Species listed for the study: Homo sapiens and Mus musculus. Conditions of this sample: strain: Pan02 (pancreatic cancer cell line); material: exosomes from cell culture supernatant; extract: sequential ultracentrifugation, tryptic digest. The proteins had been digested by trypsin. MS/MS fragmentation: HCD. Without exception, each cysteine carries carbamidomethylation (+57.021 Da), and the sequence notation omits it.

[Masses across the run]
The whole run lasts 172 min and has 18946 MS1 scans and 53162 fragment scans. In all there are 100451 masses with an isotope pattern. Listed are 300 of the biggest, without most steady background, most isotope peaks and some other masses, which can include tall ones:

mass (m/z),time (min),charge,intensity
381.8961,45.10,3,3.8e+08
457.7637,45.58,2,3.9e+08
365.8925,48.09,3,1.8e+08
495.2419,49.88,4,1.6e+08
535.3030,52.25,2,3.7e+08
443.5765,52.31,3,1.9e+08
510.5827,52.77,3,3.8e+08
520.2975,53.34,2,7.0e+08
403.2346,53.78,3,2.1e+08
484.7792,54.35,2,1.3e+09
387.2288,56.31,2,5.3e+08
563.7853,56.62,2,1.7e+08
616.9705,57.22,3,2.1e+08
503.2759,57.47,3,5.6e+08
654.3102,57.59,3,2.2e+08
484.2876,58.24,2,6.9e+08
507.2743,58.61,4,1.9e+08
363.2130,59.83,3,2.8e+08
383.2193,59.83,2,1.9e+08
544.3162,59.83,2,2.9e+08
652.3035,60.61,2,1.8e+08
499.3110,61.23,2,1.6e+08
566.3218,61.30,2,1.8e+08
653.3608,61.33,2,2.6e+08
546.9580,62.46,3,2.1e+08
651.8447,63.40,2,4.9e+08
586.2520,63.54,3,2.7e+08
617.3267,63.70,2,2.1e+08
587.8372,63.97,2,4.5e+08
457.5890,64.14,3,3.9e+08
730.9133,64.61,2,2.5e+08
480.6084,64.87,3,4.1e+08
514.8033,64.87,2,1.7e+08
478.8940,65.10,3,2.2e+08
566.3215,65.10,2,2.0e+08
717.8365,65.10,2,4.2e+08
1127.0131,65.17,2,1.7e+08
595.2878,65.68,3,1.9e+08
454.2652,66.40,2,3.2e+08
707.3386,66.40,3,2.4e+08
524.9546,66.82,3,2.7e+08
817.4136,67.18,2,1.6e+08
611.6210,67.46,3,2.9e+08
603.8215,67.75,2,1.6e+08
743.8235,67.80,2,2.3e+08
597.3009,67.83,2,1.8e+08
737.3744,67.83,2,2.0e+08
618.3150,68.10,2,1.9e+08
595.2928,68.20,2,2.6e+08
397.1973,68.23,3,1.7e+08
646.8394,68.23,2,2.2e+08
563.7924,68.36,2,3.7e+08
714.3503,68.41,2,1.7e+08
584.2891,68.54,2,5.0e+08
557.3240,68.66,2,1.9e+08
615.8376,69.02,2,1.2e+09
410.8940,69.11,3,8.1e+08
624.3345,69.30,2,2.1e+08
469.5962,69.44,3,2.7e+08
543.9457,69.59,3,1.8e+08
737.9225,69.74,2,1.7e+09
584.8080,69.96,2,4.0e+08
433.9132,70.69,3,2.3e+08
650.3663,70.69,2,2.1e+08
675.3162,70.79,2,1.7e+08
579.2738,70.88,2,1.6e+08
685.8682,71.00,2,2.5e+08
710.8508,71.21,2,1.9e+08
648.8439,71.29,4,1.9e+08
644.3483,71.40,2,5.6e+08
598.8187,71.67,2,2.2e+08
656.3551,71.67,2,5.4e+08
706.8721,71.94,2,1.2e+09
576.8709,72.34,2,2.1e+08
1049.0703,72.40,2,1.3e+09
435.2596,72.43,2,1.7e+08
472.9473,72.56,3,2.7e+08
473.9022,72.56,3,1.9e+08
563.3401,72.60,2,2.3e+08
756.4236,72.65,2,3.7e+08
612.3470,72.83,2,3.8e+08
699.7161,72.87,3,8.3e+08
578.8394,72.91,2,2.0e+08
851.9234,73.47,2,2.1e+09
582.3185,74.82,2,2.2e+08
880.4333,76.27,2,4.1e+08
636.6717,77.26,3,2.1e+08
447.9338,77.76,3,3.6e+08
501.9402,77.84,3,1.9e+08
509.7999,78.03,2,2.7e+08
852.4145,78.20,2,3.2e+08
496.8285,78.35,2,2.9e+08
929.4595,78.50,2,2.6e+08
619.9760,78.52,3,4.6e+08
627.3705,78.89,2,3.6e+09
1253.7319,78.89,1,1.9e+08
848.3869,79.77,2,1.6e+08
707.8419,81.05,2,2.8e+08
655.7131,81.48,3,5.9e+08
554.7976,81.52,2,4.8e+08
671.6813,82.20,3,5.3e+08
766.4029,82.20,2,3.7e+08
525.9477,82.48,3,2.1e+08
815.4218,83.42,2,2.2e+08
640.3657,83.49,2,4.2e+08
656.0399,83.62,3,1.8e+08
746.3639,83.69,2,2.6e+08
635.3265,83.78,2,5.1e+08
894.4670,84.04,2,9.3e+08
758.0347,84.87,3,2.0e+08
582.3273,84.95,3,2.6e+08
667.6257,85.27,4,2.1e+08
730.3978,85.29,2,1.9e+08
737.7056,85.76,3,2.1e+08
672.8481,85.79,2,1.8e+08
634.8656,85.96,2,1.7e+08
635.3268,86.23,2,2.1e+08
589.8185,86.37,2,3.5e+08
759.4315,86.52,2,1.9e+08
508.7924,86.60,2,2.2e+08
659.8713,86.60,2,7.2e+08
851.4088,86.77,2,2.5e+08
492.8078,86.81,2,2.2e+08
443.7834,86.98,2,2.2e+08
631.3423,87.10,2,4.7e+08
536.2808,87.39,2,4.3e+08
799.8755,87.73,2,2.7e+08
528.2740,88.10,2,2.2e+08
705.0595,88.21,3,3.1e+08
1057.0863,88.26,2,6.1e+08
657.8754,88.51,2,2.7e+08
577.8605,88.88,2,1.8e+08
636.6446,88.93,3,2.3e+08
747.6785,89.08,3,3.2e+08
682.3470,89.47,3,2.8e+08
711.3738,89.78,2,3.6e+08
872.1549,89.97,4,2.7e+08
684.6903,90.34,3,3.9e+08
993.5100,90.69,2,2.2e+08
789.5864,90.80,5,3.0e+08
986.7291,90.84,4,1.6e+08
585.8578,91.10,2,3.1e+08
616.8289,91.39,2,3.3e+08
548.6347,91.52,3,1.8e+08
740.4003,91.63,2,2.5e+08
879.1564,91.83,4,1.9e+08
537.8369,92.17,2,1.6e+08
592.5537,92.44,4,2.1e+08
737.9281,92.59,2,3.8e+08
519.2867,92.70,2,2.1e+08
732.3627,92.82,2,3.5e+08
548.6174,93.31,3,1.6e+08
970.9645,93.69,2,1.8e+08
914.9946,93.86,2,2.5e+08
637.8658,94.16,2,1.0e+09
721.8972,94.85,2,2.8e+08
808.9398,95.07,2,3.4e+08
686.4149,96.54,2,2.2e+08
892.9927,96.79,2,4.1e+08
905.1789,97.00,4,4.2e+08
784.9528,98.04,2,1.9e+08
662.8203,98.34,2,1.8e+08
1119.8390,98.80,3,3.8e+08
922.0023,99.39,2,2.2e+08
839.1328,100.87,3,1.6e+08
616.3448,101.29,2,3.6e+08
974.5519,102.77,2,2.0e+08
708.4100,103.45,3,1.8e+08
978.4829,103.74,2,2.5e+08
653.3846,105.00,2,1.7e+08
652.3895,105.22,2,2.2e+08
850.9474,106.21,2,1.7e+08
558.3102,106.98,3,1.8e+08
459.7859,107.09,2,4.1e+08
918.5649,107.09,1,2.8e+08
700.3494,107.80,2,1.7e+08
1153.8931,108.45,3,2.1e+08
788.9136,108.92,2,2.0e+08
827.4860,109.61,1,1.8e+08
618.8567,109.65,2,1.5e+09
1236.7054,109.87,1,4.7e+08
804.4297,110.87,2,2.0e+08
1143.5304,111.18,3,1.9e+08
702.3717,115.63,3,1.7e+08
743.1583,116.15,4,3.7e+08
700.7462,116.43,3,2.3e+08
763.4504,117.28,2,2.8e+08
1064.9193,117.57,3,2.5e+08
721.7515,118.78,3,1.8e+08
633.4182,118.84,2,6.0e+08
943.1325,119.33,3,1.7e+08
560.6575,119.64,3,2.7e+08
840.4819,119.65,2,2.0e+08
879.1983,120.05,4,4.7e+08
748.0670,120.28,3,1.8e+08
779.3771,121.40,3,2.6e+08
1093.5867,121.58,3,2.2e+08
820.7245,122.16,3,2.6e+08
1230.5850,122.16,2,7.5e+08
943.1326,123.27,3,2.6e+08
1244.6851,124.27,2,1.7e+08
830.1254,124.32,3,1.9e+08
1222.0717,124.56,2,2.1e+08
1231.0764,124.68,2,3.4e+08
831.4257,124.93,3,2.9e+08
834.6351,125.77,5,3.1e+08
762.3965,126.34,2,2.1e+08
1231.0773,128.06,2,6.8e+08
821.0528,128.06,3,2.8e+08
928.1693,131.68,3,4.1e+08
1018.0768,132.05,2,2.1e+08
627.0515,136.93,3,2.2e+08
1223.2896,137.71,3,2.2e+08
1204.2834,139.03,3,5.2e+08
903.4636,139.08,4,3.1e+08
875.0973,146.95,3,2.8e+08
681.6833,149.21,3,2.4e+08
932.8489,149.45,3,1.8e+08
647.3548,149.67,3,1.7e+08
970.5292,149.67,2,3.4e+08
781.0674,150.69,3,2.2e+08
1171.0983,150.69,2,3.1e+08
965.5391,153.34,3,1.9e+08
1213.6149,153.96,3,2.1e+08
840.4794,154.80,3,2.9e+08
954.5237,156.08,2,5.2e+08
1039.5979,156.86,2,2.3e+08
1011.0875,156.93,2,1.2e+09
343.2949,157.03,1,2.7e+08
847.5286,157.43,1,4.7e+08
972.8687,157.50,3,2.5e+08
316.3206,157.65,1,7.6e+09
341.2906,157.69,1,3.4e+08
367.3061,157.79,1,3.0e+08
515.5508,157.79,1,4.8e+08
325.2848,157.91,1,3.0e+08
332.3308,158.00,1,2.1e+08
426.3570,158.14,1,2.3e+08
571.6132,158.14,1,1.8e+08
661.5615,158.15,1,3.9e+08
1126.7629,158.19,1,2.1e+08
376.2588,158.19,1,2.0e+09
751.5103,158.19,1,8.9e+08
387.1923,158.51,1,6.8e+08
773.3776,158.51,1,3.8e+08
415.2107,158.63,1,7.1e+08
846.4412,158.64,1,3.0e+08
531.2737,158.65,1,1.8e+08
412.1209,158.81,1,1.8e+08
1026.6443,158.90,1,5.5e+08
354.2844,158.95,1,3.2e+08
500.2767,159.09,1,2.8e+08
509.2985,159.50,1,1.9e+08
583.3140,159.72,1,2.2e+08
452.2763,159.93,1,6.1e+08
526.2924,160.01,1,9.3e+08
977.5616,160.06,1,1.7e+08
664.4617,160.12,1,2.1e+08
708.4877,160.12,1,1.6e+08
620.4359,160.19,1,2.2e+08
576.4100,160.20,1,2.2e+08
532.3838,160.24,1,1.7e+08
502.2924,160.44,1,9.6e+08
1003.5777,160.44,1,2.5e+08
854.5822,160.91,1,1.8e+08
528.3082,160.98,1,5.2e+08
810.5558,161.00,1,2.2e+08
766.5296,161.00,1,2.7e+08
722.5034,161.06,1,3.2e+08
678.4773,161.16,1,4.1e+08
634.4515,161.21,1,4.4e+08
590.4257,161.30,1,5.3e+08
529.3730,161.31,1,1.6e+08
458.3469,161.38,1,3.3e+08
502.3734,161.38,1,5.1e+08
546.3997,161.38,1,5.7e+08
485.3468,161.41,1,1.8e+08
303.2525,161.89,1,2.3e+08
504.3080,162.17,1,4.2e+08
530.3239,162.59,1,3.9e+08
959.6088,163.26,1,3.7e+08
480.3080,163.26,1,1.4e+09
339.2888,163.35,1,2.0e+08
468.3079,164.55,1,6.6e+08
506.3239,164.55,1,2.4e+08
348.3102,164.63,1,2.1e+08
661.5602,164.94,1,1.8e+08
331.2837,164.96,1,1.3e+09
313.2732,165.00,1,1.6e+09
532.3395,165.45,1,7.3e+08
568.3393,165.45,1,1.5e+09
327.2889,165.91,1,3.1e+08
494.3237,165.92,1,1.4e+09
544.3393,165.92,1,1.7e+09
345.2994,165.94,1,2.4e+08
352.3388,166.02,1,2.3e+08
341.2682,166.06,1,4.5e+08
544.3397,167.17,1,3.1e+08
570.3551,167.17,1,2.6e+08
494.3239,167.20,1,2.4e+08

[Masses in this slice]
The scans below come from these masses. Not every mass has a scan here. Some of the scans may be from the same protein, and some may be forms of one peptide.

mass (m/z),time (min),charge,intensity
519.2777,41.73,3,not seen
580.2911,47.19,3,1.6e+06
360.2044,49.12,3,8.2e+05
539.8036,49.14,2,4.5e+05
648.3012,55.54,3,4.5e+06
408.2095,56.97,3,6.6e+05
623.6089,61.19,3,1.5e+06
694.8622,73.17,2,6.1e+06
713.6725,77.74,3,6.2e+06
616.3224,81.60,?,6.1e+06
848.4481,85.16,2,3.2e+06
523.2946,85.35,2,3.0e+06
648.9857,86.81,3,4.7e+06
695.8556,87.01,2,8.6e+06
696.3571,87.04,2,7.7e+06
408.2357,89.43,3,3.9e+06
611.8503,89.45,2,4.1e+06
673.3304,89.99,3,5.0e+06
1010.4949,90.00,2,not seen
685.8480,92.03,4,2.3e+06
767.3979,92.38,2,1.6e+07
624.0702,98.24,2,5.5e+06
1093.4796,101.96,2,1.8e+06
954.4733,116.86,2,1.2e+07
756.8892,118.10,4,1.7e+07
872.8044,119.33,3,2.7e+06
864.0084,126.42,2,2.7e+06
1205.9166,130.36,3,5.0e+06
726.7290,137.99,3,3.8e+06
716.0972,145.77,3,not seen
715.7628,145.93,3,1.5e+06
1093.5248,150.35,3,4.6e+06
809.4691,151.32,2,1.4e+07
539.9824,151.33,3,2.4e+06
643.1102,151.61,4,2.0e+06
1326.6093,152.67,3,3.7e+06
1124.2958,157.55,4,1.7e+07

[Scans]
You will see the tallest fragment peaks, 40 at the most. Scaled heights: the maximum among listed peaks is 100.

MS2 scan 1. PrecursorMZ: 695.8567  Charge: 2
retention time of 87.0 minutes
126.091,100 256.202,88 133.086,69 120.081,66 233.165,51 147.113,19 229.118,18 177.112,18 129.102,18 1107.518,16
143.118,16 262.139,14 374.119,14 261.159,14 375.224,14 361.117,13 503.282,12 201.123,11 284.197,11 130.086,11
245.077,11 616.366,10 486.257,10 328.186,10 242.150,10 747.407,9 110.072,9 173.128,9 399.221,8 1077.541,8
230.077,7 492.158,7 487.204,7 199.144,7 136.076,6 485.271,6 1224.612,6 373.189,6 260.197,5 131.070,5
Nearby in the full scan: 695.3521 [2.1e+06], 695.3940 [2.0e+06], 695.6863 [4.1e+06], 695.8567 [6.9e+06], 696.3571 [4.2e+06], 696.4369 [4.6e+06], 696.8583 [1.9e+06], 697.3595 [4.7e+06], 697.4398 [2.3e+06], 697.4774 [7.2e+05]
Plausible peptides:
1) IVADSECRAELK: highly likely, 90%
Protein: Sestrin-2 (SESN2, P58004, Homo sapiens)
Peak labels: y1-H2O 129.102, y1-NH3 130.086, y1 147.113, a3 256.202, y2 260.197, b3 284.197, b4 399.221, b5 486.257, y5 616.366, y9 1107.518

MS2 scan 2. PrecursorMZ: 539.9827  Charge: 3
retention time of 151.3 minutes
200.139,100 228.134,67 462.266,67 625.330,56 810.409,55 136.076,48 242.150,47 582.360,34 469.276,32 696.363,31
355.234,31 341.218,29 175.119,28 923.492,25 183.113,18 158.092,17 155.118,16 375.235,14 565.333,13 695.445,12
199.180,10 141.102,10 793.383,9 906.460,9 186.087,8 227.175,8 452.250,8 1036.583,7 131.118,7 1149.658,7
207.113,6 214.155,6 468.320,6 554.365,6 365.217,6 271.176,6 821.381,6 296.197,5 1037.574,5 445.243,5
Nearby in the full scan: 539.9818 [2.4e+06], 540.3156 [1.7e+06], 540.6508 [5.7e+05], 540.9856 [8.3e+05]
Plausible peptides:
1) NIIQLIINAYSSIR: almost certain, 99%
Protein: Integrin beta-5 (Itgb5, O70309)
Peak labels: imm(Y) 136.076, y1-NH3 158.092, y1 175.119, int(NA) 186.087, int(II-CO) 199.180, a2 200.139, int(IQ-CO) 214.155, int(II) 227.175, b2 228.134, int(IQ) 242.150, y2-NH3 271.176, b3 341.218, int(IIQ) 355.234, y3 375.235, y4-NH3 445.243, b4-NH3 452.250, y4 462.266, int(IIQL) 468.320, b4 469.276, a5 554.365, b5-NH3 565.333, b5 582.360, y5 625.330, b6 695.445, y6 696.363, y7-NH3 793.383, y7 810.409, y8-NH3 906.460, y8 923.492, y9 1036.583, y10 1149.658

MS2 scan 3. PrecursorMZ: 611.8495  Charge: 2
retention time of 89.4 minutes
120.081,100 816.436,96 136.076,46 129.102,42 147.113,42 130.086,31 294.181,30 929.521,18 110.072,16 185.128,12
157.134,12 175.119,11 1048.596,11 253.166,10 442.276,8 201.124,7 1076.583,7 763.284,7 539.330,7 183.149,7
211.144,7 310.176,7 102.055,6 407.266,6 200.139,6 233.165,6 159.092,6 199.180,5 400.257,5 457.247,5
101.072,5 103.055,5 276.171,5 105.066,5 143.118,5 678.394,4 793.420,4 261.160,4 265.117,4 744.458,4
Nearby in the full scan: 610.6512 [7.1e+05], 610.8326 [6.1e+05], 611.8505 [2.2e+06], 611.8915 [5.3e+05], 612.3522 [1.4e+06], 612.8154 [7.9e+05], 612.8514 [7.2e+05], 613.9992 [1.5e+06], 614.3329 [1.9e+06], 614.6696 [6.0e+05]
Plausible peptides:
1) IRGIGFGDIFK: highly likely, 90%
Protein: CD2-associated protein (Cd2ap, Q9JLQ0)
Peak labels: imm(F) 120.081, y1-H2O 129.102, y1-NH3 130.086, y1 147.113, int(IF-CO) 233.165, b2-NH3 253.166, int(IF) 261.160, y2-H2O 276.171, y2 294.181, y3 407.266, b8 816.436, b9 929.521, a10 1048.596, b10 1076.583

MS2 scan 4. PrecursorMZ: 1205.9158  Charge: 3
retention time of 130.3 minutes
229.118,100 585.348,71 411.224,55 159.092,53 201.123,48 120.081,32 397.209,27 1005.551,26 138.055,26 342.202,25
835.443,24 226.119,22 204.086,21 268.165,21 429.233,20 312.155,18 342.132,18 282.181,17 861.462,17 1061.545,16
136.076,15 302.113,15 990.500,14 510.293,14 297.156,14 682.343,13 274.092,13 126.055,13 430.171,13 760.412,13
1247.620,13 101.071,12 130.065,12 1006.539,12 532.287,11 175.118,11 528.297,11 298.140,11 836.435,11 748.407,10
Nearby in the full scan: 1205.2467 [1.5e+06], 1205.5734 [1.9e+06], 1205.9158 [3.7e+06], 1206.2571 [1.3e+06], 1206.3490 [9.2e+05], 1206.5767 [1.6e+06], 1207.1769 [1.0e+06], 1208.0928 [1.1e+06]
Plausible peptides:
1) VELSVWDQPEDLNLFFTATCQDGISYPGQRK as its M+2 isotope: highly likely, 85%
Protein: Integrin beta-5 (Itgb5, O70309)
Peak labels: imm(Q) 101.071, imm(F) 120.081, imm(Y) 136.076, imm(W) 159.092, a2 201.123, int(QP) 226.119, b2 229.118, int(WD) 302.113, int(PED) 342.132, b3 342.202, b4-H2O 411.224, b4 429.233, int(WDQ) 430.171, b5-H2O 510.293, b5 528.297, y5 585.348, int(PEDLNL) 682.343, y6 748.407, y7 835.443, y9 1005.551

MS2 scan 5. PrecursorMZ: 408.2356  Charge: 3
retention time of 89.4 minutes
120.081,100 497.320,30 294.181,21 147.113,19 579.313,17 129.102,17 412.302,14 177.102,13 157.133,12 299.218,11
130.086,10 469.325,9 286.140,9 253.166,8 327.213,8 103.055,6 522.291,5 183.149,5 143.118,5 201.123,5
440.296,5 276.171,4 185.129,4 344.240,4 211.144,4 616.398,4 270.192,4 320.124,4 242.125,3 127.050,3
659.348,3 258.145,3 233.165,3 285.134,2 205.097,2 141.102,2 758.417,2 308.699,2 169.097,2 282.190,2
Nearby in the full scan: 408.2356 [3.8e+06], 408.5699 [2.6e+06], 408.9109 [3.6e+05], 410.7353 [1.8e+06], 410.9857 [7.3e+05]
Plausible peptides:
1) IRGIGFGDIFK: almost certain, 99%
Protein: CD2-associated protein (Cd2ap, Q9JLQ0)
Peak labels: imm(F) 120.081, y1-H2O 129.102, y1-NH3 130.086, y1 147.113, int(GF-CO) 177.102, int(GF) 205.097, b2-NH3 253.166, b2 270.192, y2-H2O 276.171, int(GDI) 286.140, y2 294.181, a3 299.218, int(FGD) 320.124, b3 327.213, a4 412.302, b4 440.296, a5 469.325, b5 497.320, y4 522.291, y5 579.313

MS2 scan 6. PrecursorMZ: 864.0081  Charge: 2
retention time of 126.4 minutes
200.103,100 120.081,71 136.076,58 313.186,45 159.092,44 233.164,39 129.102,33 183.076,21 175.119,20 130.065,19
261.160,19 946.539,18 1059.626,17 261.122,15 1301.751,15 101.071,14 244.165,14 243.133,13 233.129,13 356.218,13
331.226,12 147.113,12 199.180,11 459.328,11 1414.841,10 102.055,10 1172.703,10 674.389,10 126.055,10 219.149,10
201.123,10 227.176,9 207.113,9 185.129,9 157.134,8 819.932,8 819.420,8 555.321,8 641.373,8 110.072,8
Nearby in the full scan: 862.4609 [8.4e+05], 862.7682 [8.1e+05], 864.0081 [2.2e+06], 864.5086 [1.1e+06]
Plausible peptides:
1) AQIIELLCIVDALKK: almost certain, 99%
Protein: CD2-associated protein (Cd2ap, Q9JLQ0)
Peak labels: imm(Q) 101.071, imm(E) 102.055, y1-H2O 129.102, y1 147.113, b2-NH3 183.076, b2 200.103, b3 313.186, int(IIE) 356.218, y4 459.328, b5 555.321, y8 946.539, y9 1059.626, y10 1172.703, y11 1301.751, y12 1414.841

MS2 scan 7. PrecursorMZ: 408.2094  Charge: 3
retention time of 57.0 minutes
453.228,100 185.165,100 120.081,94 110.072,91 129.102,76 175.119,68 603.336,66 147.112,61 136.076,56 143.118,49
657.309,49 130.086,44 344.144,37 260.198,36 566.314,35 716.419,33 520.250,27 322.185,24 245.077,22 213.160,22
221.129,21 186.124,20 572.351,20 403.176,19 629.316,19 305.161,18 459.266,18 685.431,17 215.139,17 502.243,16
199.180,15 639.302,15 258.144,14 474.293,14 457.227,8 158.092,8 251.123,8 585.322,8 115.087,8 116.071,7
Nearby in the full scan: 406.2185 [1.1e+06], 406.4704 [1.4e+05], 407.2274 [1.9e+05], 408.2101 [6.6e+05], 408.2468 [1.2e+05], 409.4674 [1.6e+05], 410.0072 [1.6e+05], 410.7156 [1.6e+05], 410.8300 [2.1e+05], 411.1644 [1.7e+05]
Plausible peptides:
1) TFRDHIMFR: almost certain, 99%
Protein: USP6 N-terminal-like protein (Usp6nl, Q80XC3)
Peak labels: imm(H) 110.072, imm(F) 120.081, y1-NH3 158.092, y1 175.119, a2 221.129, y2-NH3 305.161, y2 322.185, y3 453.228, b4-H2O 502.243, b4 520.250, y4 566.314, a5 629.316, b5-H2O 639.302, b5 657.309

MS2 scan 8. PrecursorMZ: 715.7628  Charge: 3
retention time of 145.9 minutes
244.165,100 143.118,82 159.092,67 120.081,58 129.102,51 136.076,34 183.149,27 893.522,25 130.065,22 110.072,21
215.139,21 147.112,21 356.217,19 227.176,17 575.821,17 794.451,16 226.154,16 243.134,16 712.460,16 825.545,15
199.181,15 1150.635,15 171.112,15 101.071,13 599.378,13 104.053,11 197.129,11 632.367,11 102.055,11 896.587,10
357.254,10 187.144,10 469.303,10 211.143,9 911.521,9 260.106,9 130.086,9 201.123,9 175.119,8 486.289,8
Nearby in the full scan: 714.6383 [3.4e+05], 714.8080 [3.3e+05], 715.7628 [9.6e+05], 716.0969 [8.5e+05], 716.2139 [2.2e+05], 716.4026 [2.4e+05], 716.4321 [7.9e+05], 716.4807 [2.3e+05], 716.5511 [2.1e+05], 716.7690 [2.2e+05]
Plausible peptides:
1) GIPLQLRGEVWALLLEIPK: highly likely, 90%
2) GIPLQLRGEWVALLLEIPK: less likely, 10%
The peaks leave doubt about the order of one residue pair.
Protein: USP6 N-terminal-like protein (Usp6nl, Q80XC3)
Peak labels, assuming the first: imm(Q) 101.071, imm(E) 102.055, y1-H2O 129.102, y1-NH3 130.086, a2 143.118, y1 147.112, imm(W) 159.092, b2 171.112, int(IP-CO) 183.149, int(LL-CO) 199.181, int(IP) 211.143, int(LE-CO) 215.139, y2-H2O 226.154, int(LL) 227.176, int(LE) 243.134, y2 244.165, int(LLE) 356.217, y3 357.254, int(LLLE) 469.303, y4 486.289, y5 599.378, y6 712.460, y7 825.545, y8 896.587

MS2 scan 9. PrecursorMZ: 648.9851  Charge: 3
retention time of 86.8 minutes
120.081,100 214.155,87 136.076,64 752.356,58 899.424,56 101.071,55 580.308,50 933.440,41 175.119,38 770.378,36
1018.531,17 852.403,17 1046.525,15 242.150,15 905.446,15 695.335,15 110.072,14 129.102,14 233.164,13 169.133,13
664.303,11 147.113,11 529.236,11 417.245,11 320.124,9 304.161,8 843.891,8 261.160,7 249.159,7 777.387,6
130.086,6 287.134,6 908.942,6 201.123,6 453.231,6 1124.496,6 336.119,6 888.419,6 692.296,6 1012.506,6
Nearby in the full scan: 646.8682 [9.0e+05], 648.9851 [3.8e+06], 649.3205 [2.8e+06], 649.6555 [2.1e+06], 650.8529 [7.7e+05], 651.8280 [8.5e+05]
Plausible peptides: no confident match

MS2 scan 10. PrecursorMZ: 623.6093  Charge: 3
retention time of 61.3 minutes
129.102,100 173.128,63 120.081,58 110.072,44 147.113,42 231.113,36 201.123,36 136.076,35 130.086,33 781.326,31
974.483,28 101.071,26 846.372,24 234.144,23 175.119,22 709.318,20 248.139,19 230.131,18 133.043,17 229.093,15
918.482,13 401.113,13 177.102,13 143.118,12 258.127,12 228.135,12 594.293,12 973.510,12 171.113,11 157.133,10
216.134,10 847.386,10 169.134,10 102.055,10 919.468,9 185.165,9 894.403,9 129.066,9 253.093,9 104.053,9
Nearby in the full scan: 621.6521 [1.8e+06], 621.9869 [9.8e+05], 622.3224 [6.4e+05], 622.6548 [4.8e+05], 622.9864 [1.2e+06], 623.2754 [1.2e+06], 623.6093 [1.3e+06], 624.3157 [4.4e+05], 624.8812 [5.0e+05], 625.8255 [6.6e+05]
Plausible peptides:
1) QFVQECMVHDCSLSK as its M+1 isotope: highly likely, 90%
Protein: Urokinase-type plasminogen activator (Plau, P06869)
Peak labels: a1 101.071, imm(E) 102.055, imm(M) 104.053, imm(H) 110.072, imm(F) 120.081, y1-H2O 129.102, y1-NH3 130.086, imm(C(cam)) 133.043, y1 147.113, y2-H2O 216.134, y2 234.144, a2 248.139, b2-H2O 258.127, y5 594.293, y6 709.318, y7 846.372

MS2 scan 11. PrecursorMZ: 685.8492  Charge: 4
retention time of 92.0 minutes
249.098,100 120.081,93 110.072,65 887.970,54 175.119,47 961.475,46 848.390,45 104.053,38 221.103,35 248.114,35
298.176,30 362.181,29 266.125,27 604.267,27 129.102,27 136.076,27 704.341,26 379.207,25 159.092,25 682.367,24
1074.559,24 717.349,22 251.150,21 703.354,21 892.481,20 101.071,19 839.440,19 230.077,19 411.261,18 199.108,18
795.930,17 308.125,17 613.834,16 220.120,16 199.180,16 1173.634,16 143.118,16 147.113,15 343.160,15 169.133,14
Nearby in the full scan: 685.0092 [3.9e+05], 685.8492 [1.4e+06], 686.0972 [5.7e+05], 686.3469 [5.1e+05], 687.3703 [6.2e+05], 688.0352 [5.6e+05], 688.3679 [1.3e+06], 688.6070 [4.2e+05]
Plausible peptides:
1) QHILNDMNPSNLHLFISAYNSRR: highly likely, 90%
Protein: Protein NDRG1 (Ndrg1, Q62433)
Peak labels: a1 101.071, imm(M) 104.053, imm(H) 110.072, imm(F) 120.081, imm(Y) 136.076, y1 175.119, int(ND) 230.077, b2-H2O 248.114, b2-NH3 249.098, int(HI) 251.150, b2 266.125, int(LND) 343.160, b3-NH3 362.181, b3 379.207, y10++ 613.834, y11++ 682.367, b6-H2O 703.354, b6-NH3 704.341, y13++ 795.930, y14++ 839.440, y15++ 887.970

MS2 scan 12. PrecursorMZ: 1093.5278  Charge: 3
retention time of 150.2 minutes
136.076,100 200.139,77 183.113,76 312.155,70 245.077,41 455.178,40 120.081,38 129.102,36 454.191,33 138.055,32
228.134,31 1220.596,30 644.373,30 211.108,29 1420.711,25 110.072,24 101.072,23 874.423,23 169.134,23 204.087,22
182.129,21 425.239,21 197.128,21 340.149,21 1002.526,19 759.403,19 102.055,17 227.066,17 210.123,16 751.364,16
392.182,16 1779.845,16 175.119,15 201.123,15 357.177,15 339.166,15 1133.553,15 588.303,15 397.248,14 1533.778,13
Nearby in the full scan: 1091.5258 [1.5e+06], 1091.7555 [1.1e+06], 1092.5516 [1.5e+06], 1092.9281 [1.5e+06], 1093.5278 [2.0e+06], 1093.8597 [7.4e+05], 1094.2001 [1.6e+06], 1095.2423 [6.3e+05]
Plausible peptides:
1) QVEDYPVDLYYLMDLSLSMKDDLENIR as its M+1 isotope: highly likely, 90%
Protein: Integrin beta-5 (Itgb5, O70309)
Peak labels: a1 101.072, imm(E) 102.055, imm(Y) 136.076, int(PV-CO) 169.134, y1 175.119, int(LS-H2O) 183.113, int(PV) 197.128, a2 200.139, int(LS) 201.123, b2-H2O 210.123, b2-NH3 211.108, int(ED-H2O) 227.066, b2 228.134, int(ED) 245.077, int(PVD) 312.155, b3-H2O 339.166, b3-NH3 340.149, b3 357.177, int(DLY) 392.182, int(PVDL) 425.239, b4-H2O 454.191, b4-NH3 455.178, int(PVDLY) 588.303, y5 644.373, int(PVDLYY) 751.364, y6 759.403, y7 874.423, y8 1002.526, y9 1133.553, y10 1220.596, y12 1420.711, y13 1533.778, y15 1779.845

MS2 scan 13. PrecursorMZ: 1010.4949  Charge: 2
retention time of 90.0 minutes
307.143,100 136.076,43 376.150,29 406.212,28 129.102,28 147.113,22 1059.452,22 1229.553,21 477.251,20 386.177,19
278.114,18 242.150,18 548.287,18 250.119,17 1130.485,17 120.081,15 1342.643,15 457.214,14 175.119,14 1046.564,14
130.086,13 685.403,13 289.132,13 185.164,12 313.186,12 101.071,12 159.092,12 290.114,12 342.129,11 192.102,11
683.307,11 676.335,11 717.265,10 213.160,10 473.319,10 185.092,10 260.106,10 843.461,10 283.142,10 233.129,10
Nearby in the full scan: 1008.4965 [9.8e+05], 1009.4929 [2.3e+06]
Plausible peptides:
1) NRDAPEGGFDAVLQAAVCK as its M+2 isotope: almost certain, 99%
Protein: Integrin beta-5 (Itgb5, O70309)
Peak labels: imm(Q) 101.071, imm(F) 120.081, y1-H2O 129.102, y1-NH3 130.086, y1 147.113, int(VL-CO) 185.164, int(VL) 213.160, int(LQ) 242.150, int(VC) 260.106, y2-H2O 289.132, y2-NH3 290.114, y2 307.143, int(LQA) 313.186, b3 386.177, y3 406.212, b4 457.214, y4 477.251, y5 548.287, y6 676.335, b6 683.307, b10 1059.452, b11 1130.485, b12 1229.553, b13 1342.643

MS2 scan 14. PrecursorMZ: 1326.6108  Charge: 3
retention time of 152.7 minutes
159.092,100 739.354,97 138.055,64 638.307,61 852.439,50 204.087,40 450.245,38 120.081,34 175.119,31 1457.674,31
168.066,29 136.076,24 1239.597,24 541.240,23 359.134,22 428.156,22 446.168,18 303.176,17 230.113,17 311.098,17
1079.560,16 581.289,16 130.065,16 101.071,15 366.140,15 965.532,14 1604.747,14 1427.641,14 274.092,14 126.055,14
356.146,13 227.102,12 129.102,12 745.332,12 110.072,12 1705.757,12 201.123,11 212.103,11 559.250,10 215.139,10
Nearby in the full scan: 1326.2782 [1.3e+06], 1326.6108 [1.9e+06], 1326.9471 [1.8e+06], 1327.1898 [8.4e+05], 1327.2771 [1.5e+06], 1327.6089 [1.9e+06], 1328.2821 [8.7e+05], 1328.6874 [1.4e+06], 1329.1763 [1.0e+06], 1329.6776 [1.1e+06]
Plausible peptides:
1) DGWSLWYAEYRFPEELTQTFMSCNLITGMFQR as its M+1 isotope: almost certain, 98%
Protein: Elongation factor 1-gamma (Eef1g, Q9D8N0)
Peak labels: imm(Q) 101.071, imm(F) 120.081, imm(Y) 136.076, imm(W) 159.092, y1 175.119, int(SL) 201.123, int(TQ-H2O) 212.103, int(LT) 215.139, int(PE) 227.102, int(TQ) 230.113, y2 303.176, int(PEE) 356.146, b3 359.134, b4-H2O 428.156, b4 446.168, y3 450.245, b5-H2O 541.240, b5 559.250, y4 581.289, y5 638.307, y6 739.354, b6 745.332, y7 852.439, y8 965.532, y9 1079.560, y10 1239.597, b11 1427.641, y12 1457.674, y13 1604.747

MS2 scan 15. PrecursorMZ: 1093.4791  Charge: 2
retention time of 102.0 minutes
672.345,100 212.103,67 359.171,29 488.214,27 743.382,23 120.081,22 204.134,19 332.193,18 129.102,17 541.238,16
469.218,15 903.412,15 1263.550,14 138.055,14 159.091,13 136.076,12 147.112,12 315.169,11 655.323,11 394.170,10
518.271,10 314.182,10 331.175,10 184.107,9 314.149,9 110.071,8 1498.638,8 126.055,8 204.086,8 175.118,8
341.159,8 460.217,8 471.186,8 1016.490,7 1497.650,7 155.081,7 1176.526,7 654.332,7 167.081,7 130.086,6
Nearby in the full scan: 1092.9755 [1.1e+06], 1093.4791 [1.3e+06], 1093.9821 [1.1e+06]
Plausible peptides:
1) EAPNFESFSCLCAPGWQGK as its M+1 isotope: almost certain, 99%
Protein: Neurogenic locus notch homolog protein 2 (Notch2, O35516)
Peak labels: imm(F) 120.081, y1-H2O 129.102, y1-NH3 130.086, y1 147.112, int(PG) 155.081, imm(W) 159.091, int(PN-CO) 184.107, y2 204.134, int(PN) 212.103, y3-H2O 314.182, y3-NH3 315.169, y3 332.193, int(PGW) 341.159, int(PNF) 359.171, b4-H2O 394.170, int(PGWQ) 469.218, int(PNFE) 488.214, y4 518.271, b5-H2O 541.238, y6-NH3 655.323, y6 672.345, y7 743.382, y8 903.412, y9 1016.490, y10 1176.526, y11 1263.550, y13 1497.650

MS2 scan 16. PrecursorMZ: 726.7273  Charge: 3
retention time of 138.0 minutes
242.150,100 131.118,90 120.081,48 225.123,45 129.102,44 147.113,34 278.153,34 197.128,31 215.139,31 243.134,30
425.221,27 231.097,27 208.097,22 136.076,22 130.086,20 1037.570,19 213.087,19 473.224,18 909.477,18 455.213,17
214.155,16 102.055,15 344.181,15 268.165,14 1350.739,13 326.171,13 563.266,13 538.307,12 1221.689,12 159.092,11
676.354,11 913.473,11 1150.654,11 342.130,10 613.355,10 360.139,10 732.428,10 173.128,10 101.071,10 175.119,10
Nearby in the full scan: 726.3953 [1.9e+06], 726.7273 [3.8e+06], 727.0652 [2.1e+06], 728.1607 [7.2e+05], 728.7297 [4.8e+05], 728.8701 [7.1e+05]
Plausible peptides:
1) LQLETEIEALKEELLFMK as its M+1 isotope: highly likely, 85%
Protein: Keratin, type I cytoskeletal 18 (Krt18, P05784) (or a close relative)
Peak labels: imm(Q) 101.071, imm(E) 102.055, imm(F) 120.081, y1-H2O 129.102, y1-NH3 130.086, y1 147.113, int(ET-H2O) 213.087, a2 214.155, int(LE-CO) 215.139, b2-NH3 225.123, int(ET) 231.097, b2 242.150, int(LE) 243.134, y2 278.153, int(LET-H2O) 326.171, int(ETE-H2O) 342.130, int(LET) 344.181, int(ETE) 360.139, y3 425.221, int(LETE) 473.224, y4 538.307, y7 909.477, y8 1037.570, y9 1150.654, y10 1221.689, y11 1350.739

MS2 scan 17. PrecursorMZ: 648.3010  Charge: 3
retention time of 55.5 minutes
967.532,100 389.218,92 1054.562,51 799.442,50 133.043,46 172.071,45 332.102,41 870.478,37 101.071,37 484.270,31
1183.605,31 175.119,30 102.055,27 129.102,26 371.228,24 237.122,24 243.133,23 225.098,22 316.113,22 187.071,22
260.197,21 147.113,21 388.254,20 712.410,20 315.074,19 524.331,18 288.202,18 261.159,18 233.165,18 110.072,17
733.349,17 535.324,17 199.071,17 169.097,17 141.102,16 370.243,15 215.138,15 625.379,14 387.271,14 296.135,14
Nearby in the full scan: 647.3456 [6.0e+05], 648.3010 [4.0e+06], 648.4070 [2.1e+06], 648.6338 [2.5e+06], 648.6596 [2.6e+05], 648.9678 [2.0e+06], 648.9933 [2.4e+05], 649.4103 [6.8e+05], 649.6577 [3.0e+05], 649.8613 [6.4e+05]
Plausible peptides:
1) NGCEGEIESPASSTHVLR: almost certain, 99%
Protein: Integrin beta-5 (Itgb5, O70309)
Peak labels: imm(E) 102.055, imm(H) 110.072, imm(C(cam)) 133.043, int(PA-CO) 141.102, int(PA) 169.097, b2 172.071, y1 175.119, int(EG) 187.071, int(EI-CO) 215.138, int(EI) 243.133, y2 288.202, b3-NH3 315.074, int(EGE) 316.113, b3 332.102, y3-NH3 370.243, y3 387.271, y9++ 484.270, y4 524.331, y5 625.379, y6 712.410, y7 799.442, y8 870.478, y9 967.532, y10 1054.562, y11 1183.605

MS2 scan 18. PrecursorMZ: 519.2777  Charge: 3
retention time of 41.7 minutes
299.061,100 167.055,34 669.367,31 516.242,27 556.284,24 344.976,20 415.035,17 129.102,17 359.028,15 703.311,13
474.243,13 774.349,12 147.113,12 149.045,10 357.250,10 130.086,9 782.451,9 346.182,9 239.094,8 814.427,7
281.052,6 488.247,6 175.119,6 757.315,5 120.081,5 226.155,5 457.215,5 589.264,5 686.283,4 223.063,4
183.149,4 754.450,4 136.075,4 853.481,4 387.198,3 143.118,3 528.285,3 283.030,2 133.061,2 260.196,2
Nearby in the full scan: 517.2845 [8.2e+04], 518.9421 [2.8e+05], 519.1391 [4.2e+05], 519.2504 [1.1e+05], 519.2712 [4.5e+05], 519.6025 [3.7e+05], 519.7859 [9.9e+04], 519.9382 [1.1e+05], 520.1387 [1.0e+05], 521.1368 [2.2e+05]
Plausible peptides:
1) RETEPKDDNLPIK as its M+1 isotope: highly likely, 90%
Protein: CD2-associated protein (Cd2ap, Q9JLQ0)
Peak labels: y1-H2O 129.102, y1-NH3 130.086, y1 147.113, y2 260.196, y3 357.250, b3 387.198, a4 488.247, b4 516.242, y7 814.427

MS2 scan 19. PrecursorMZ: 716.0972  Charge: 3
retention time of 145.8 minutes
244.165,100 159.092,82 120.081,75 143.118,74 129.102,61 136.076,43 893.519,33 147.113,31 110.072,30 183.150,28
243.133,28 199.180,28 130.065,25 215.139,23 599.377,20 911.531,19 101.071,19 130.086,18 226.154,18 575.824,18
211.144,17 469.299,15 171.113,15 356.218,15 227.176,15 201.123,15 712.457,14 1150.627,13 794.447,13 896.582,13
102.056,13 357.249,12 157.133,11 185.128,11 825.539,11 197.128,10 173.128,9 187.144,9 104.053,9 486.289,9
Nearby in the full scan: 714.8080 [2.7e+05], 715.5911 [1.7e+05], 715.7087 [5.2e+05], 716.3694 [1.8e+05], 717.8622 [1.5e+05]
Plausible peptides:
1) GIPLQLRGEVWALLLEIPK as its M+1 isotope: highly likely, 95%
Protein: USP6 N-terminal-like protein (Usp6nl, Q80XC3)
Peak labels: imm(Q) 101.071, imm(E) 102.056, y1-H2O 129.102, y1-NH3 130.086, a2 143.118, y1 147.113, imm(W) 159.092, b2 171.113, y2-H2O 226.154, y2 244.165, int(LLE) 356.218, y3 357.249, int(LLLE) 469.299, y4 486.289, y5 599.377, y6 712.457, y7 825.539, y8 896.582

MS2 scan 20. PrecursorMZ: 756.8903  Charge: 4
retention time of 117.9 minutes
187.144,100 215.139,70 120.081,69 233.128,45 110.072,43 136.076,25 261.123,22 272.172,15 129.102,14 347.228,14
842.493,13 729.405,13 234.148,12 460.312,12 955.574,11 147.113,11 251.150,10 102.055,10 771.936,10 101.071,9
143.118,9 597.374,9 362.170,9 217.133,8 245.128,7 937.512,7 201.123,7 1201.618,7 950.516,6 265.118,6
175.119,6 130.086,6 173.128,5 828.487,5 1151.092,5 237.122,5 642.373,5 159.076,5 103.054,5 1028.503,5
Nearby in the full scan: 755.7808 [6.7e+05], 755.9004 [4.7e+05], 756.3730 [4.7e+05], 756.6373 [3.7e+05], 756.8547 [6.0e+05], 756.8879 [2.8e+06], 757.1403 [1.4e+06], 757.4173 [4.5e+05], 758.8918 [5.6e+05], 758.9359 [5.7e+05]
Plausible peptides:
1) TLFPYTGTNEDELTFREGEIIHLISK as its M+1 isotope: highly likely, 90%
Protein: CD2-associated protein (Cd2ap, Q9JLQ0)
Peak labels: imm(E) 102.055, imm(H) 110.072, imm(F) 120.081, y1-H2O 129.102, y1-NH3 130.086, imm(Y) 136.076, y1 147.113, int(TG) 159.076, int(IS-CO) 173.128, a2 187.144, int(IS) 201.123, b2 215.139, int(FP-CO) 217.133, int(PY-CO) 233.128, y2 234.148, int(YT-CO) 237.122, int(FP) 245.128, int(IH) 251.150, int(PY) 261.123, int(YT) 265.118, y3 347.228, int(PYT) 362.170, y4 460.312, y5 597.374, y13++ 771.936, y14++ 828.487, y16++ 950.516, y20++ 1151.092, y21++ 1201.618

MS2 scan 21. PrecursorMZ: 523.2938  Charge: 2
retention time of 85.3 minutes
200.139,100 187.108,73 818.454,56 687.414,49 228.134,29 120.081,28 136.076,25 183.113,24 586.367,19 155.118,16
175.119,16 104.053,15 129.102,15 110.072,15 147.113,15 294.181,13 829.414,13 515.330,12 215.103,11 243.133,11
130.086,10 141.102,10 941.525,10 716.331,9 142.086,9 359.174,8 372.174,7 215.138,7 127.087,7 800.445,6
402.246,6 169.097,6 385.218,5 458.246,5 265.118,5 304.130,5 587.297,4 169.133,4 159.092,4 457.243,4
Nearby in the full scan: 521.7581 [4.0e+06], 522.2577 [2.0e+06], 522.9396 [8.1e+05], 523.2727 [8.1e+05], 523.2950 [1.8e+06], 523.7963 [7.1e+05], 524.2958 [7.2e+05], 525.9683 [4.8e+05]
Plausible peptides:
1) NLMTALNIR: almost certain, 99%
Protein: Beta-galactosidase (Glb1, P23780)
Peak labels: imm(M) 104.053, y1 175.119, a2 200.139, b2 228.134, int(MTA) 304.130, b3 359.174, y3-NH3 385.218, y3 402.246, y4 515.330, y5 586.367, y6 687.414, y7-H2O 800.445, y7 818.454

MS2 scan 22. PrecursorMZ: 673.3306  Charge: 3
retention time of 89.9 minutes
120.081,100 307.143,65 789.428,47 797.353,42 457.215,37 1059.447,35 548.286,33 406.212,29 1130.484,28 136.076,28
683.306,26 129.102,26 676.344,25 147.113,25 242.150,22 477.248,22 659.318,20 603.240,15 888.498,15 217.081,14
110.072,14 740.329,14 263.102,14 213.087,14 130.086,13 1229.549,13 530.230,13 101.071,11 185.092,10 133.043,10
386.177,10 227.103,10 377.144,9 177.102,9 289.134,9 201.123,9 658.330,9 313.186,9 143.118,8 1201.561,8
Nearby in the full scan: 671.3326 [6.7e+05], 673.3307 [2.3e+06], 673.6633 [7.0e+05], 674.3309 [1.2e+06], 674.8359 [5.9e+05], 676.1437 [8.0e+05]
Plausible peptides:
1) NRDAPEGGFDAVLQAAVCK: almost certain, 99%
Protein: Integrin beta-5 (Itgb5, O70309)
Peak labels: imm(Q) 101.071, imm(F) 120.081, y1-H2O 129.102, y1-NH3 130.086, imm(C(cam)) 133.043, y1 147.113, int(PE) 227.103, int(LQ) 242.150, int(FD) 263.102, y2-H2O 289.134, y2 307.143, int(LQA) 313.186, int(GGFD) 377.144, b3 386.177, y3 406.212, b4 457.215, y4 477.248, b10++ 530.230, y5 548.286, int(PEGGFD) 603.240, y6-NH3 659.318, y6 676.344, b6 683.306, b7 740.329, y7 789.428, b8 797.353, y8 888.498, b10 1059.447, b11 1130.484, a12 1201.561, b12 1229.549

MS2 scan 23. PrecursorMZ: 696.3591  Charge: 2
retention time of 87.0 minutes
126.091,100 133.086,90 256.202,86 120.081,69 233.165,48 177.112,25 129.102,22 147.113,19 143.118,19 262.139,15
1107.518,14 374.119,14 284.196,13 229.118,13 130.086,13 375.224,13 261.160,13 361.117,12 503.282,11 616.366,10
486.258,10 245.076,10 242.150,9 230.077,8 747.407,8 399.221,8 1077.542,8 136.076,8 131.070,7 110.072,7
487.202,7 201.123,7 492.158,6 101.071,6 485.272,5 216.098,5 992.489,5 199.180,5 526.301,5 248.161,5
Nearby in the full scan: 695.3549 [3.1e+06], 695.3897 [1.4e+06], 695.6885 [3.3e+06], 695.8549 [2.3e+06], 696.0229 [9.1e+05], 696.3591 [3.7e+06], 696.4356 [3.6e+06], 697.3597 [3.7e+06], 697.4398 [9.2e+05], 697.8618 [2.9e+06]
Plausible peptides:
1) IVADSECRAELK as its M+1 isotope: about even, 50%
Protein: Sestrin-2 (SESN2, P58004, Homo sapiens), if the peptide is right
Peak labels: y1-H2O 129.102, y1-NH3 130.086, y1 147.113, a3 256.202, b3 284.196, b4 399.221, b5 486.258, y5 616.366, y8 992.489, y9 1107.518

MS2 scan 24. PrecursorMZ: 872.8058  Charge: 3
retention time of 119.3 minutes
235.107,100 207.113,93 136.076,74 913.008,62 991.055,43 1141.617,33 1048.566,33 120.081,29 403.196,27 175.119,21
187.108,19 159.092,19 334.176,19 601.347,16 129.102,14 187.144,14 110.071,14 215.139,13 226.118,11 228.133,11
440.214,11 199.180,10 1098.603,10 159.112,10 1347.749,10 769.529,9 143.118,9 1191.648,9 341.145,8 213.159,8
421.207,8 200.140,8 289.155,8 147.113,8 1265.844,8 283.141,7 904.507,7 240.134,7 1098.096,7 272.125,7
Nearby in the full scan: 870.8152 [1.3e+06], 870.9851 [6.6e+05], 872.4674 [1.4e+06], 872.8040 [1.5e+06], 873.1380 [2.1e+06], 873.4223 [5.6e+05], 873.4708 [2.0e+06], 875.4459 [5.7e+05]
Plausible peptides:
1) AYVSVDGVPQGILDRNLMTALNIR as its M+1 isotope: highly likely, 90%
Protein: Beta-galactosidase (Glb1, P23780)
Peak labels: imm(Y) 136.076, int(VS-CO) 159.112, y1 175.119, int(VS) 187.108, int(NL-CO) 200.140, a2 207.113, int(PQ) 226.118, int(NL) 228.133, b2 235.107, int(VDG) 272.125, int(PQG) 283.141, b3 334.176, b4-H2O 403.196, b4 421.207, y10++ 601.347, y16++ 913.008, y18++ 991.055, y19++ 1048.566, y20++ 1098.096, y20++ isotope 1098.603, y21++ 1141.617

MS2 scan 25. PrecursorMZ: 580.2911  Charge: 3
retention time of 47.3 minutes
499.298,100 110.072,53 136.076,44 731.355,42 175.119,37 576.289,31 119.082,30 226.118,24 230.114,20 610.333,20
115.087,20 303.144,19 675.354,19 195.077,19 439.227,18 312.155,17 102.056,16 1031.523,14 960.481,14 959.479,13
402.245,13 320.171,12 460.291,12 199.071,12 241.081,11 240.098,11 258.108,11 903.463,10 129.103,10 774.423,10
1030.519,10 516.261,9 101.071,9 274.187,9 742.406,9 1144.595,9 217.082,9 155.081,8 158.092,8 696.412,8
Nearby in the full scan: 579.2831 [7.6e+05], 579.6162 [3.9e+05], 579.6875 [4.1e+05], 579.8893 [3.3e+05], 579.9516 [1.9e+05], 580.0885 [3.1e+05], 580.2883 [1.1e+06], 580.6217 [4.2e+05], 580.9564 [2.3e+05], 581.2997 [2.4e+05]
Plausible peptides:
1) EEIHNNVEVVHTYR: highly likely, 90%
Protein: Protein NDRG1 (Ndrg1, Q62433)
Peak labels: a1 102.056, imm(H) 110.072, imm(Y) 136.076, y1-NH3 158.092, y1 175.119, b2-H2O 241.081, y2-H2O 320.171, y3 439.227, y4 576.289, y5 675.354, y6 774.423, y7 903.463

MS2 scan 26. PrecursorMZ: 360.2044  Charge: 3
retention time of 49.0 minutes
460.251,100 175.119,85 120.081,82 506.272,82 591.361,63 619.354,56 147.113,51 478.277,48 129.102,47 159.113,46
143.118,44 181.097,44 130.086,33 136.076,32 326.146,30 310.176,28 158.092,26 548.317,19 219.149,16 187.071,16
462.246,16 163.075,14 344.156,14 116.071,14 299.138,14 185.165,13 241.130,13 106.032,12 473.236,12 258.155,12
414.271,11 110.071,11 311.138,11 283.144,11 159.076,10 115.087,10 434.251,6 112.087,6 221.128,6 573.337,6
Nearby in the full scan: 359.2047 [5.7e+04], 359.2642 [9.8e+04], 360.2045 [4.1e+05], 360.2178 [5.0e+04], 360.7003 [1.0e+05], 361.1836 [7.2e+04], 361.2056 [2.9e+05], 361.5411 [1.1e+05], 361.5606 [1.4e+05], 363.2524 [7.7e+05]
Plausible peptides:
1) TRTFLVGER: almost certain, 99%
Protein: Elongation factor 1-gamma (Eef1g, Q9D8N0)
Peak labels: imm(R-NH3) 112.087, imm(F) 120.081, y1-NH3 158.092, int(GE-CO) 159.076, y1 175.119, y3++ 181.097, int(GE) 187.071, b2-NH3 241.130, b2 258.155, b5++ 310.176, y3-NH3 344.156, y4 460.251, a4 478.277, b4 506.272, y5 573.337, a5 591.361, b5 619.354

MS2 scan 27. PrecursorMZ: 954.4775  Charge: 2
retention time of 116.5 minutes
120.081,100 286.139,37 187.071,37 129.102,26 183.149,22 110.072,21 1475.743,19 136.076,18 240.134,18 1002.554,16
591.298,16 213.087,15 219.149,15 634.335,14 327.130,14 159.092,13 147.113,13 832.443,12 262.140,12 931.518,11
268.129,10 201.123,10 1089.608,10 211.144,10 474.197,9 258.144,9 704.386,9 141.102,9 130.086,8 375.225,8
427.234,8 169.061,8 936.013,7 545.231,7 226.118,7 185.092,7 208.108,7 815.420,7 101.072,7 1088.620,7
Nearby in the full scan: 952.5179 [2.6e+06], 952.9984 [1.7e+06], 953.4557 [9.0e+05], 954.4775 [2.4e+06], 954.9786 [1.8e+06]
Plausible peptides:
1) EGVFPDNFAVQISELDK: highly likely, 90%
Protein: CD2-associated protein (Cd2ap, Q9JLQ0)
Peak labels: imm(Q) 101.072, imm(F) 120.081, y1-H2O 129.102, y1-NH3 130.086, y1 147.113, b2-H2O 169.061, int(PD-CO) 185.092, b2 187.071, int(IS) 201.123, int(PD) 213.087, a3 258.144, y2 262.140, b3-H2O 268.129, b3 286.139, int(PDN) 327.130, y3 375.225, int(FPDN) 474.197, y5 591.298, y6 704.386, y7-NH3 815.420, y7 832.443, y8 931.518, y9 1002.554, y13 1475.743

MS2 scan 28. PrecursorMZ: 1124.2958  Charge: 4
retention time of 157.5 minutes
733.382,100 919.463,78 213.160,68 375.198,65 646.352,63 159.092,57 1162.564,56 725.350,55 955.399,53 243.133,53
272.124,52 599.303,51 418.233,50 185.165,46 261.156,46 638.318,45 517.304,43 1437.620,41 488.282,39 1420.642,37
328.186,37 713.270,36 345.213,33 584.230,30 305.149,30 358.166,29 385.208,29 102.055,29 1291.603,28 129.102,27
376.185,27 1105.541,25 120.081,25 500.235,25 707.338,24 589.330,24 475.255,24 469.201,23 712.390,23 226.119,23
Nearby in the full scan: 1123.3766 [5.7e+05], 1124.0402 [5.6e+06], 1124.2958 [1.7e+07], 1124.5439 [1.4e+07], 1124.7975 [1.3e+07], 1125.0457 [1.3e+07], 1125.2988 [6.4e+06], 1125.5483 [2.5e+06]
Plausible peptides:
1) VLFDYSPQNEDELELIVGDVIDVIEEVEEGWWSGTLNNK as its M+1 isotope: highly likely, 90%
Protein: CD2-associated protein (Cd2ap, Q9JLQ0)
Peak labels: imm(E) 102.055, imm(F) 120.081, y1-H2O 129.102, imm(W) 159.092, a2 185.165, b2 213.160, int(PQ) 226.119, int(EL) 243.133, y2 261.156, int(VGD) 272.124, int(DVI) 328.186, y3 375.198, int(LFD) 376.185, int(IVGD) 385.208, int(PQNE) 469.201, b4 475.255, y4 488.282, int(PQNED) 584.230, y5 589.330, b5 638.318, y6 646.352, b6-H2O 707.338, int(PQNEDE) 713.270, b6 725.350, y7 733.382, y8 919.463, y9 1105.541, y10 1162.564, y11 1291.603, y12 1420.642, b12 1437.620

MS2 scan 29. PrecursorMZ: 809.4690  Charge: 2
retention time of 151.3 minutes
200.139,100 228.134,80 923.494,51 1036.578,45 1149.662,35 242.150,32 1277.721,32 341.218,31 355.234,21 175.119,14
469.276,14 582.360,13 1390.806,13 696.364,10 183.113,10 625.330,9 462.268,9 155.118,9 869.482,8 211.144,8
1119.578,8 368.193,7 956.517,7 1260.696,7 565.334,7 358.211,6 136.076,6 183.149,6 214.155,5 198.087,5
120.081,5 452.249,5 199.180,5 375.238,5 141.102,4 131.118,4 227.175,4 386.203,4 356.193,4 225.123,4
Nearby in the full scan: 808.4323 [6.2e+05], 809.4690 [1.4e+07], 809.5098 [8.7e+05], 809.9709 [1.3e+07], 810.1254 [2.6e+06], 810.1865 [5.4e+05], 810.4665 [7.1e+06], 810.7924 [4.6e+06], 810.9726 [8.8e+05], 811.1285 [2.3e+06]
The same neutral mass as scan 2, in a different charge state and at about the same time. Recurring here: that scan's y1, y3, y4, y5, y6, y8, y9 and y10.
Plausible peptides:
1) NIIQLIINAYSSIR: almost certain, 99%
Protein: Integrin beta-5 (Itgb5, O70309)
Peak labels: imm(Y) 136.076, y1 175.119, int(II-CO) 199.180, a2 200.139, int(IQ-CO) 214.155, int(II) 227.175, b2 228.134, int(IQ) 242.150, b3 341.218, int(IIQ) 355.234, y3-NH3 358.211, y3 375.238, b4-NH3 452.249, y4 462.268, b4 469.276, b5-NH3 565.334, b5 582.360, y5 625.330, y6 696.364, y8 923.494, y9 1036.578, y10 1149.662, y11-NH3 1260.696, y11 1277.721, y12 1390.806

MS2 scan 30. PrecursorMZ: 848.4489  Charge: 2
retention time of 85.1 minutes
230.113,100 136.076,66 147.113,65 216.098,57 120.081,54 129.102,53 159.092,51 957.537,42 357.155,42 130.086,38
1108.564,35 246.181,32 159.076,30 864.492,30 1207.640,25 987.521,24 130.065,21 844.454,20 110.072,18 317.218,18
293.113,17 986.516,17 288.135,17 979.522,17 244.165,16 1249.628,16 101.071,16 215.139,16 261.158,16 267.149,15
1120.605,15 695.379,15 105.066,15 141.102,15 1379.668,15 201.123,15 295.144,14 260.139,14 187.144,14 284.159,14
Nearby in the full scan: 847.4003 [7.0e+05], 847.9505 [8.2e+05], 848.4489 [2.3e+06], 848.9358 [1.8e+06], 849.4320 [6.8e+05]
Plausible peptides:
1) WSTLVEDYGVELRK as its M+1 isotope: highly likely, 85%
Protein: 26S proteasome non-ATPase regulatory subunit 12 (Psmd12, Q9D8W5)
Peak labels: y1-H2O 129.102, y1-NH3 130.086, imm(Y) 136.076, y1 147.113, imm(W) 159.092, b3-H2O 357.155, y7 864.492, y8 979.522, y9 1108.564, y10 1207.640

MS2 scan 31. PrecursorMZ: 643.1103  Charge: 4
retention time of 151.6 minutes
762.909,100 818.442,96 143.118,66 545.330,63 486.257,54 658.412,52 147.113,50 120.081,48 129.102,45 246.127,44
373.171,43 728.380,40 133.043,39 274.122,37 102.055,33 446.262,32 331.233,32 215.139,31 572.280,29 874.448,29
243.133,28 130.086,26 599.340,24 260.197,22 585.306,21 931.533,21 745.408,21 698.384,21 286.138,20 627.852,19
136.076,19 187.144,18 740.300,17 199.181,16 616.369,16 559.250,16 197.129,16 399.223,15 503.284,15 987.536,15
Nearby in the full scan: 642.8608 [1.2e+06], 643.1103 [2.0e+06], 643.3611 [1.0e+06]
Plausible peptides:
1) RNSVDELRAQIIELLCIVDALK as its M+1 isotope: almost certain, 99%
Protein: CD2-associated protein (Cd2ap, Q9JLQ0)
Peak labels: imm(E) 102.055, y1-H2O 129.102, y1-NH3 130.086, imm(C(cam)) 133.043, y1 147.113, int(EL-CO) 215.139, int(EL) 243.133, int(LC-CO) 246.127, y2 260.197, int(LC) 274.122, int(VDA) 286.138, y3 331.233, int(IVDA) 399.223, y4 446.262, y5 545.330, b5 572.280, b10++ 585.306, y6 658.412, b12++ 698.384, b13++ 762.909, y7 818.442, y8 931.533

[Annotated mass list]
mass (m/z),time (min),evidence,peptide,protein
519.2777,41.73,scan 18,RETEPKDDNLPIK as its M+1 isotope,Cd2ap
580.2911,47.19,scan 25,EEIHNNVEVVHTYR,Ndrg1
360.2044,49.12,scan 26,TRTFLVGER,Eef1g
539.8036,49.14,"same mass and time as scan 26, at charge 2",TRTFLVGER,Eef1g
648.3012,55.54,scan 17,NGCEGEIESPASSTHVLR,Itgb5
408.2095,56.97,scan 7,TFRDHIMFR,Usp6nl
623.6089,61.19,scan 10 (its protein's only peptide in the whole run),QFVQECMVHDCSLSK as its M+1 isotope,Plau (rests on one peptide)
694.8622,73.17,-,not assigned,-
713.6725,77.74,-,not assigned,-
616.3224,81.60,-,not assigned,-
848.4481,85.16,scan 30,WSTLVEDYGVELRK as its M+1 isotope,Psmd12
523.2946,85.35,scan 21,NLMTALNIR,Glb1
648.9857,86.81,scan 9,not assigned,-
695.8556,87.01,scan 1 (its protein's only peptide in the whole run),IVADSECRAELK,SESN2 (rests on one peptide)
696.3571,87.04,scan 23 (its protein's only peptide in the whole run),IVADSECRAELK as its M+1 isotope (uncertain),"SESN2, if the peptide is right (rests on one peptide)"
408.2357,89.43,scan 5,IRGIGFGDIFK,Cd2ap
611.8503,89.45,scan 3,IRGIGFGDIFK,Cd2ap
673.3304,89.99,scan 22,NRDAPEGGFDAVLQAAVCK,Itgb5
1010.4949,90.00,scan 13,NRDAPEGGFDAVLQAAVCK as its M+2 isotope,Itgb5
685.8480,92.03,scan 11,QHILNDMNPSNLHLFISAYNSRR,Ndrg1
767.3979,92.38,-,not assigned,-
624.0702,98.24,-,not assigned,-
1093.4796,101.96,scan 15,EAPNFESFSCLCAPGWQGK as its M+1 isotope,Notch2
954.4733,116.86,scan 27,EGVFPDNFAVQISELDK,Cd2ap
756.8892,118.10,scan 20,TLFPYTGTNEDELTFREGEIIHLISK as its M+1 isotope,Cd2ap
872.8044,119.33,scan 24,AYVSVDGVPQGILDRNLMTALNIR as its M+1 isotope,Glb1
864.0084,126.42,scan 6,AQIIELLCIVDALKK,Cd2ap
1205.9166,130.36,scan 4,VELSVWDQPEDLNLFFTATCQDGISYPGQRK as its M+2 isotope,Itgb5
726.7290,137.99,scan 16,LQLETEIEALKEELLFMK as its M+1 isotope,Krt18 (or a close relative)
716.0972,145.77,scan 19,GIPLQLRGEVWALLLEIPK as its M+1 isotope,Usp6nl
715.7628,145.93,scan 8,GIPLQLRGEVWALLLEIPK,Usp6nl
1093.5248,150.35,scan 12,QVEDYPVDLYYLMDLSLSMKDDLENIR as its M+1 isotope,Itgb5
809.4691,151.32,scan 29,NIIQLIINAYSSIR,Itgb5
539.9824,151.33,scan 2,NIIQLIINAYSSIR,Itgb5
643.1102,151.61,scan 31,RNSVDELRAQIIELLCIVDALK as its M+1 isotope,Cd2ap
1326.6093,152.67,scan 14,DGWSLWYAEYRFPEELTQTFMSCNLITGMFQR as its M+1 isotope,Eef1g
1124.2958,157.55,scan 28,VLFDYSPQNEDELELIVGDVIDVIEEVEEGWWSGTLNNK as its M+1 isotope,Cd2ap

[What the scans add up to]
- Scans 2, 4, 12, 13, 17, 22 and 29: 5 peptides of Integrin beta-5 (Itgb5, O70309). These scans cover residues 73-90, 132-158, 242-260, 366-379 and 382-412 of its 798 residues.
- Scans 3, 5, 6, 18, 20, 27, 28 and 31: 7 peptides of CD2-associated protein (Cd2ap, Q9JLQ0). These scans cover residues 59-71, 115-153, 211-221, 276-301, 317-333 and 578-600 of its 637 residues.
- Scans 7, 8 and 19: 2 peptides of USP6 N-terminal-like protein (Usp6nl, Q80XC3). These scans cover residues 100-118 and 151-159 of its 819 residues.
- Scans 11 and 25: 2 peptides of Protein NDRG1 (Ndrg1, Q62433). These scans cover residues 199-235 of its 394 residues.
- Scans 14 and 26: 2 peptides of Elongation factor 1-gamma (Eef1g, Q9D8N0). These scans cover residues 148-156 and 317-348 of its 437 residues.
- Scans 21 and 24: 2 peptides of Beta-galactosidase (Glb1, P23780). These scans cover residues 445-468 of its 647 residues.